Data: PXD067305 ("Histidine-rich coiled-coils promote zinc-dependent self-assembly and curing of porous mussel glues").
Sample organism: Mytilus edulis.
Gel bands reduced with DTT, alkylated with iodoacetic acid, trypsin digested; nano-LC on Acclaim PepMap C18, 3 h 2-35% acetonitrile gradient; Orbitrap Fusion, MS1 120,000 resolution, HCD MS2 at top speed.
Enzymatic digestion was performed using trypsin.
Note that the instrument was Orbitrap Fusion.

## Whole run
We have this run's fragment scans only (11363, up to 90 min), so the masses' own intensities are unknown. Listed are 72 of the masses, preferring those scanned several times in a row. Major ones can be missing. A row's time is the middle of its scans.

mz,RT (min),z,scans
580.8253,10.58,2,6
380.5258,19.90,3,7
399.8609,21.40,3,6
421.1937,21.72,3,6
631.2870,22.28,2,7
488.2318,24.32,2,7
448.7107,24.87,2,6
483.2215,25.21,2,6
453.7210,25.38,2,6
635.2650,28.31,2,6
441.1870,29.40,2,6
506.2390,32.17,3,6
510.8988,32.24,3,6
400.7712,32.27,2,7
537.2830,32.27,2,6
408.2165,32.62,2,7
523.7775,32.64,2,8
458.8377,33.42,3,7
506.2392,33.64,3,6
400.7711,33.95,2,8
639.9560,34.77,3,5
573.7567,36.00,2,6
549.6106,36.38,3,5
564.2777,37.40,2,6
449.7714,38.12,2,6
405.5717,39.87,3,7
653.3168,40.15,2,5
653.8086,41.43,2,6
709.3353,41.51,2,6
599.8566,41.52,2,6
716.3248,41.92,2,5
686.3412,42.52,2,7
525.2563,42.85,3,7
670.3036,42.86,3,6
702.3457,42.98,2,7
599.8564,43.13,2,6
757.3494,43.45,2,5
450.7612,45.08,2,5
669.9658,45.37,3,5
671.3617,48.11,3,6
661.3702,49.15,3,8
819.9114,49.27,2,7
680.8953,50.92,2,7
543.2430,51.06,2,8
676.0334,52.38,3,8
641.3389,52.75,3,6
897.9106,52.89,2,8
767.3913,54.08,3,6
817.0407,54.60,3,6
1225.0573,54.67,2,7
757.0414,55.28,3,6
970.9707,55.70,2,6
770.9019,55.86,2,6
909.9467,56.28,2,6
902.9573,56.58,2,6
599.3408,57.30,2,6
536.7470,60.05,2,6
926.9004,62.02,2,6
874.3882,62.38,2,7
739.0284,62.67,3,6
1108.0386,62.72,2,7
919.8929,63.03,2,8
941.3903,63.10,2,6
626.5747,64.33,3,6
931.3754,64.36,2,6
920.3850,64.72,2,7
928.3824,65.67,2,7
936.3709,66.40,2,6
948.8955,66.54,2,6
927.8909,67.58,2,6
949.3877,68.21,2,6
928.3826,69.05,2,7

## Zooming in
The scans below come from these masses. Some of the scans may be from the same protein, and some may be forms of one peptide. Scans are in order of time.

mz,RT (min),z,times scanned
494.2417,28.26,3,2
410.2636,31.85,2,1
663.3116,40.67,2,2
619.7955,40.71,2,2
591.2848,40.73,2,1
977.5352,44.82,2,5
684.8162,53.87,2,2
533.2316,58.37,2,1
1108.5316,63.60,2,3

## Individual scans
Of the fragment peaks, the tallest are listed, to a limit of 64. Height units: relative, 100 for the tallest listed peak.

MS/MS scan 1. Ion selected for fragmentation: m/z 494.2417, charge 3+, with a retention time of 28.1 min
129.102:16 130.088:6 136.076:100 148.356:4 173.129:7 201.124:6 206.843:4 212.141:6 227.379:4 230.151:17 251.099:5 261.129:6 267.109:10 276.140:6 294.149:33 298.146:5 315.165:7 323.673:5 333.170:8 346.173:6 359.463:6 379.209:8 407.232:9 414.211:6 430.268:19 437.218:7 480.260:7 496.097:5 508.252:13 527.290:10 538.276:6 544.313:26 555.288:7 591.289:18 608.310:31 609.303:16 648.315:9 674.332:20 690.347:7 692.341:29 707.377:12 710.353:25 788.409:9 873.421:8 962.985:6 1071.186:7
Assignment: AGIHETTYNSIM[Oxidation]K
Probability correct: 50%
Competing matches: AGLHETTYNSIM[Oxidation]K - 50%
Peak assignments for the first candidate: 129.10: y(1)-H2O | 130.09: y(1)-NH3 | 136.08: imm(Y) | 173.13: internal SI-CO | 201.12: internal SI | 230.15: y(2)-CH4SO | 261.13: internal IM[Oxidation] | 267.11: internal HE | 276.14: y(2)-H2O | 294.15: y(2) | 379.21: b(4) | 407.23: y(3) | 430.27: y(4)-CH4SO | 437.22: internal GIHE | 480.26: a(5) | 508.25: b(5) | 544.31: y(5)-CH4SO | 591.29: b(6)-H2O | 608.31: y(5) | 609.30: b(6) | 692.34: b(7)-H2O | 707.38: y(6)-CH4SO | 710.35: b(7) | 873.42: b(8)

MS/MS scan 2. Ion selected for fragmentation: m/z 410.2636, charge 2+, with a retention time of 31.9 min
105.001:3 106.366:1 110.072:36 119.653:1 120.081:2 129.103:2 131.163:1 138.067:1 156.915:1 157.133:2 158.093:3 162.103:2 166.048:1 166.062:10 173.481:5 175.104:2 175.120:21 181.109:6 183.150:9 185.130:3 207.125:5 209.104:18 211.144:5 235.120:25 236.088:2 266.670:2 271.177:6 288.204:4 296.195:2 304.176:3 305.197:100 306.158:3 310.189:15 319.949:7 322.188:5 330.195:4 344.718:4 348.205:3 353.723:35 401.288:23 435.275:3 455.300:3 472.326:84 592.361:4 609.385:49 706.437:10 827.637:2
Assignment: LPHAILR
Probability correct: 50%
Competing matches: LPHAIIR - 50%
Peak assignments for the first candidate: 110.07: imm(H) | 157.13: internal AI-CO | 158.09: y(1)-NH3 | 175.12: y(1) | 181.11: internal HA-CO | 183.15: a(2) | 185.13: internal AI | 207.13: internal PH-CO | 209.10: internal HA | 211.14: b(2) | 235.12: internal PH | 271.18: y(2)-NH3 | 288.20: y(2) | 305.20: y(5)++ | 306.16: internal PHA | 322.19: internal HAI | 330.20: b(3)-H2O | 348.21: b(3) | 353.72: y(6)++ | 401.29: y(3) | 435.28: internal HAIL | 455.30: y(4)-NH3 | 472.33: y(4) | 592.36: y(5)-NH3 | 609.39: y(5) | 706.44: y(6)

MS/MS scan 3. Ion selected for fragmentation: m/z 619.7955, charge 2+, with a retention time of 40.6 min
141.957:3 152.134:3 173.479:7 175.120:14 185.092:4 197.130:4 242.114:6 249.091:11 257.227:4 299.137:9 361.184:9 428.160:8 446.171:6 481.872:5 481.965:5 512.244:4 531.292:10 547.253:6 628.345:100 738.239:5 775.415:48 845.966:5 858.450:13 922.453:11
Assignment: GGTTM[Oxidation]FPGIADR
Probability correct: 99%
Peak assignments: 175.12: y(1) | 249.09: internal TM[Oxidation] | 299.14: b(4)-H2O | 361.18: y(3) | 446.17: b(5)-H2O | 531.29: y(5) | 547.25: b(6)-CH4SO | 628.35: y(6) | 775.42: y(7) | 858.45: y(8)-CH4SO | 922.45: y(8)

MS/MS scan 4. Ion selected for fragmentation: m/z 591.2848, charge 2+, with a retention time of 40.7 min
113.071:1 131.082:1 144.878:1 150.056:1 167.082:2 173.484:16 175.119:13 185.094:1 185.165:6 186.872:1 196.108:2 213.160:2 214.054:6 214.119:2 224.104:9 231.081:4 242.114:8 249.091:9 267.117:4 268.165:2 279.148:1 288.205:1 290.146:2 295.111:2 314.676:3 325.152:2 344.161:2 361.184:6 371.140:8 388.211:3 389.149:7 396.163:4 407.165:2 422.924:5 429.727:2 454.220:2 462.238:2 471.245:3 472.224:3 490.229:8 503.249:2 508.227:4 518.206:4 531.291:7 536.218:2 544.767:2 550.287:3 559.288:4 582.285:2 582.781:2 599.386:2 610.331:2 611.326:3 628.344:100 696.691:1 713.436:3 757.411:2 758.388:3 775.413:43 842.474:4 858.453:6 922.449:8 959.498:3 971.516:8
Compared with scan 3, the neutral mass is about 57.02 Da lighter. The peaks in common include scan 3's y(1), y(3), y(5), y(6), y(7) and y(8).
Assignment: GTTM[Oxidation]FPGIADR
Probability correct: 99%
Peak assignments: 131.08: a(2) | 175.12: y(1) | 231.08: internal TM[Oxidation]-H2O | 242.11: b(3)-H2O | 249.09: internal TM[Oxidation] | 267.12: internal M[Oxidation]F-CO | 268.17: internal PGI | 290.15: y(2) | 295.11: internal M[Oxidation]F | 314.68: y(6)++ | 344.16: y(3)-NH3 | 361.18: y(3) | 388.21: y(7)++ | 389.15: b(4)-H2O | 396.16: internal TM[Oxidation]F | 407.17: b(4) | 490.23: b(5)-CH4SO | 503.25: y(9)-H2O++ | 531.29: y(5) | 536.22: b(5)-H2O | 559.29: parent-CH4SO++ | 582.29: parent-H2O++ | 610.33: y(6)-H2O | 628.34: y(6) | 758.39: y(7)-NH3 | 775.41: y(7) | 858.45: y(8)-CH4SO | 922.45: y(8) | 959.50: y(9)-CH4SO

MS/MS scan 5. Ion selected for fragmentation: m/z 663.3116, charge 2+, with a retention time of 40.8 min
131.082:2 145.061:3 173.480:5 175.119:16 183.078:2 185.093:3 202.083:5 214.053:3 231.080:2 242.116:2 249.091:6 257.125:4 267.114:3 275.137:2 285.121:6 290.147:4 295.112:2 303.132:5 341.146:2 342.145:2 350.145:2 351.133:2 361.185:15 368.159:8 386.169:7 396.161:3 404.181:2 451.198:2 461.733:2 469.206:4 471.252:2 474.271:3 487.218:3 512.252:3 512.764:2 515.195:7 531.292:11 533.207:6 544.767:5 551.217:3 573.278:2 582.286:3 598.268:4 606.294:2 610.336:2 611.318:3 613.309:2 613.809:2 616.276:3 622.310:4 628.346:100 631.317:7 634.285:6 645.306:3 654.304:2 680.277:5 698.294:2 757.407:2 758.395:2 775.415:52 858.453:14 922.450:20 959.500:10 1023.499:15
Against scan 3, the neutral mass is about 87.03 Da heavier. The peaks in common include scan 3's y(1), y(3), y(5), y(6), y(7) and y(8).
Assignment: SGGTTM[Oxidation]FPGIADR
Probability correct: 99%
Peak assignments: 145.06: b(2) | 175.12: y(1) | 202.08: b(3) | 231.08: internal TM[Oxidation]-H2O | 249.09: internal TM[Oxidation] | 275.14: a(4) | 285.12: b(4)-H2O | 290.15: y(2) | 295.11: internal M[Oxidation]F | 303.13: b(4) | 361.19: y(3) | 386.17: b(5)-H2O | 396.16: internal TM[Oxidation]F | 404.18: b(5) | 461.73: y(8)++ | 474.27: y(4) | 487.22: b(6)-CH4SO | 512.25: y(9)++ | 531.29: y(5) | 533.21: b(6)-H2O | 551.22: b(6) | 582.29: y(11)-H2O++ | 610.34: y(6)-H2O | 611.32: y(6)-NH3 | 628.35: y(6) | 631.32: parent-CH4SO++ | 634.29: b(7)-CH4SO | 654.30: parent-H2O++ | 680.28: b(7)-H2O | 757.41: y(7)-H2O | 758.40: y(7)-NH3 | 775.42: y(7) | 858.45: y(8)-CH4SO | 922.45: y(8) | 959.50: y(9)-CH4SO | 1023.50: y(9)

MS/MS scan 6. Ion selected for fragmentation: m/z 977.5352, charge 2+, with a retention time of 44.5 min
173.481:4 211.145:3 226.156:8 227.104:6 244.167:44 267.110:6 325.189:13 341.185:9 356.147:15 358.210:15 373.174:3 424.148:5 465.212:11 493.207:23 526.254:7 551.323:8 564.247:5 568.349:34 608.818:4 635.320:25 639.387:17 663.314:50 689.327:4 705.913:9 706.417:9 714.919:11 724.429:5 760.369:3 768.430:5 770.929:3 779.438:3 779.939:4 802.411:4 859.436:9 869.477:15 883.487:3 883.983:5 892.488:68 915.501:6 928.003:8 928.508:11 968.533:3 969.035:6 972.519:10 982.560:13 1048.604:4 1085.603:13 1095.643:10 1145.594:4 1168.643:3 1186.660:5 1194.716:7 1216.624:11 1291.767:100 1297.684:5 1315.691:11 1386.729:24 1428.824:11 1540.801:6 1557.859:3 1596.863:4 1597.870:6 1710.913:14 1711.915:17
Assignment: VAPEEHPVLLTEAPLNPK
Probability correct: 99%
Peak assignments: 211.15: internal PL | 226.16: y(2)-H2O | 227.10: internal PE | 244.17: y(2) | 267.11: internal EH | 325.19: internal PLN | 341.19: y(3)-NH3 | 356.15: internal PEE | 358.21: y(3) | 493.21: internal PEEH | 526.25: b(5) | 551.32: y(5)-NH3 | 568.35: y(5) | 635.32: a(6) | 639.39: y(6) | 663.31: b(6) | 689.33: internal PEEHPV | 705.91: y(13)-H2O++ | 706.42: y(13)-H2O++ isotope | 714.92: y(13)++ | 760.37: b(7) | 768.43: y(7) | 770.93: y(14)-NH3++ | 779.44: y(14)++ | 779.94: y(14)++ isotope | 859.44: b(8) | 869.48: y(8) | 883.49: y(16)-H2O++ | 883.98: y(16)-NH3++ | 892.49: y(16)++ | 928.00: y(17)++ | 928.51: y(17)++ isotope | 968.53: parent-H2O++ | 969.04: parent-NH3++ | 972.52: b(9) | 982.56: y(9) | 1085.60: b(10) | 1095.64: y(10) | 1168.64: b(11)-H2O | 1186.66: b(11) | 1194.72: y(11) | 1291.77: y(12) | 1297.68: b(12)-H2O | 1315.69: b(12) | 1386.73: b(13) | 1428.82: y(13) | 1557.86: y(14) | 1596.86: b(15) | 1597.87: b(15) isotope | 1710.91: b(16) | 1711.92: b(16) isotope

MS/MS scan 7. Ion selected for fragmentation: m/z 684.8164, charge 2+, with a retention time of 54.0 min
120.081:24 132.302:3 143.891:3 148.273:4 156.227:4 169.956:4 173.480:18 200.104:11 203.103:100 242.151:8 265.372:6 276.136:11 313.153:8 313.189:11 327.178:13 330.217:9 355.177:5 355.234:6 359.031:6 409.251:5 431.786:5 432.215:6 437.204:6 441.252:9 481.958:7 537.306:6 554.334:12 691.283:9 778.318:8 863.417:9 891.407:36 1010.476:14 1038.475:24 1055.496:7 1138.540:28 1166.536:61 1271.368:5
Assignment: FRC[Carboxymethyl]PESLFQPS
Probability correct: 99%
Peak assignments: 120.08: imm(F) | 203.10: y(2) | 276.14: internal FQ | 313.15: y(3)-H2O | 691.28: b(5) | 778.32: b(6) | 863.42: a(7) | 891.41: b(7) | 1010.48: a(8) | 1038.48: b(8) | 1138.54: a(9) | 1166.54: b(9)

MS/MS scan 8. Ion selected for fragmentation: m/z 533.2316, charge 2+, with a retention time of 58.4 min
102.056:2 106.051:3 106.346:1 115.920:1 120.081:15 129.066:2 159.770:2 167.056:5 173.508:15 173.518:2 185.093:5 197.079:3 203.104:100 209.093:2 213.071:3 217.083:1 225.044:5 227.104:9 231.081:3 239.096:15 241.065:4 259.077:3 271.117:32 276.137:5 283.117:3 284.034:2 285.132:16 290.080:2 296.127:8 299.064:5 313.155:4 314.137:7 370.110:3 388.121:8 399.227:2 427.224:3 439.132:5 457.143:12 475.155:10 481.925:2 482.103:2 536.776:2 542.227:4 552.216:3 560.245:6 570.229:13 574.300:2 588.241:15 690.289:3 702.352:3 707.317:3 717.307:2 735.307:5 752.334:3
Compared with scan 7, this peptide measures about 303.17 Da lighter. Recurring here: that scan's y(2). Shifted by that mass: that scan's b(5) to 388.12 (b(3) here), b(6) to 475.16 (b(4) here), b(7) to 588.24 (b(5) here), b(8) to 735.31 (b(6) here).
Assignment: C[Carboxymethyl]PESLFQPS
Probability correct: 99%
Peak assignments: 102.06: imm(E) | 106.05: y(1) | 120.08: imm(F) | 185.09: y(2)-H2O | 203.10: y(2) | 209.09: internal PE-H2O | 217.08: internal ES | 227.10: internal PE | 231.08: a(2) | 241.07: b(2)-H2O | 259.08: b(2) | 276.14: internal FQ | 313.16: y(3)-H2O | 314.14: y(3)-NH3 | 370.11: b(3)-H2O | 388.12: b(3) | 427.22: internal PESL | 457.14: b(4)-H2O | 475.16: b(4) | 560.25: a(5) | 570.23: b(5)-H2O | 588.24: b(5) | 702.35: internal PESLFQ | 707.32: a(6) | 735.31: b(6)

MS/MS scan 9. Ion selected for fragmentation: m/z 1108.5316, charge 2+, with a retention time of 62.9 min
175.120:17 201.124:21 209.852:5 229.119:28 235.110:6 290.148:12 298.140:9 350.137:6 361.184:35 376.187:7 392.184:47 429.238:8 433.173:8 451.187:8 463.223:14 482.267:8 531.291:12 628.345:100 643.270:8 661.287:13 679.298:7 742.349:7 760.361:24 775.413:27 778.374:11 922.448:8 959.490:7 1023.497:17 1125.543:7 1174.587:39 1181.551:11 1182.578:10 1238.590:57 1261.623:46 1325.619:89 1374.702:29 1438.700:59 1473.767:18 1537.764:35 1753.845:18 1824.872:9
Compared with scan 5, the neutral mass is about 890.44 Da heavier. Recurring here: scan 5's y(1), y(2), y(3), y(5), y(6), y(7), y(8) and y(9).
Assignment: DLYAN[Deamidated]TVLSGGTTM[Oxidation]FPGIADR
Probability correct: 95%
Peak assignments: 175.12: y(1) | 201.12: a(2) | 229.12: b(2) | 235.11: internal YA | 290.15: y(2) | 350.14: internal YAN[Deamidated] | 361.18: y(3) | 392.18: b(3) | 429.24: internal N[Deamidated]TVL | 451.19: internal YAN[Deamidated]T | 463.22: b(4) | 531.29: y(5) | 628.35: y(6) | 661.29: b(6)-H2O | 679.30: b(6) | 760.36: b(7)-H2O | 775.41: y(7) | 778.37: b(7) | 922.45: y(8) | 1023.50: y(9) | 1174.59: y(12)-CH4SO | 1238.59: y(12) | 1261.62: y(13)-CH4SO | 1325.62: y(13) | 1374.70: y(14)-CH4SO | 1438.70: y(14) | 1473.77: y(15)-CH4SO | 1537.76: y(15) | 1753.85: y(17) | 1824.87: y(18)

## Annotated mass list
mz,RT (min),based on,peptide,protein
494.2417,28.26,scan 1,AGIHETTYNSIM[Oxidation]K (I or L uncertain),ACTB_G1 (A0A8S3U9V1)
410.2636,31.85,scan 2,LPHAILR (I or L uncertain),ACTB_G1 (A0A8S3U9V1)
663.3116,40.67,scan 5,SGGTTM[Oxidation]FPGIADR,ACTB_G1 (A0A8S3U9V1)
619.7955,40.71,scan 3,GGTTM[Oxidation]FPGIADR,ACTB_G1 (A0A8S3U9V1)
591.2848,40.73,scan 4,GTTM[Oxidation]FPGIADR,ACTB_G1 (A0A8S3U9V1)
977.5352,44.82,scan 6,VAPEEHPVLLTEAPLNPK,ACTB_G1 (A0A8S3U9V1)
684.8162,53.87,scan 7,FRC[Carboxymethyl]PESLFQPS,ACTB_G1 (A0A8S3U9V1)
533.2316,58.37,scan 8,C[Carboxymethyl]PESLFQPS,ACTB_G1 (A0A8S3U9V1)
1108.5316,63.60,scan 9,DLYAN[Deamidated]TVLSGGTTM[Oxidation]FPGIADR,ACTB_G1 (A0A8S3U9V1)

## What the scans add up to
- Scans 1, 2, 3, 4, 5, 6, 7, 8 and 9: 9 peptides of ACTB_G1 (MEDL_51363, A0A8S3U9V1). These scans cover residues 97-114, 172-178, 256-266, 273-285 and 293-313 of its 376 residues.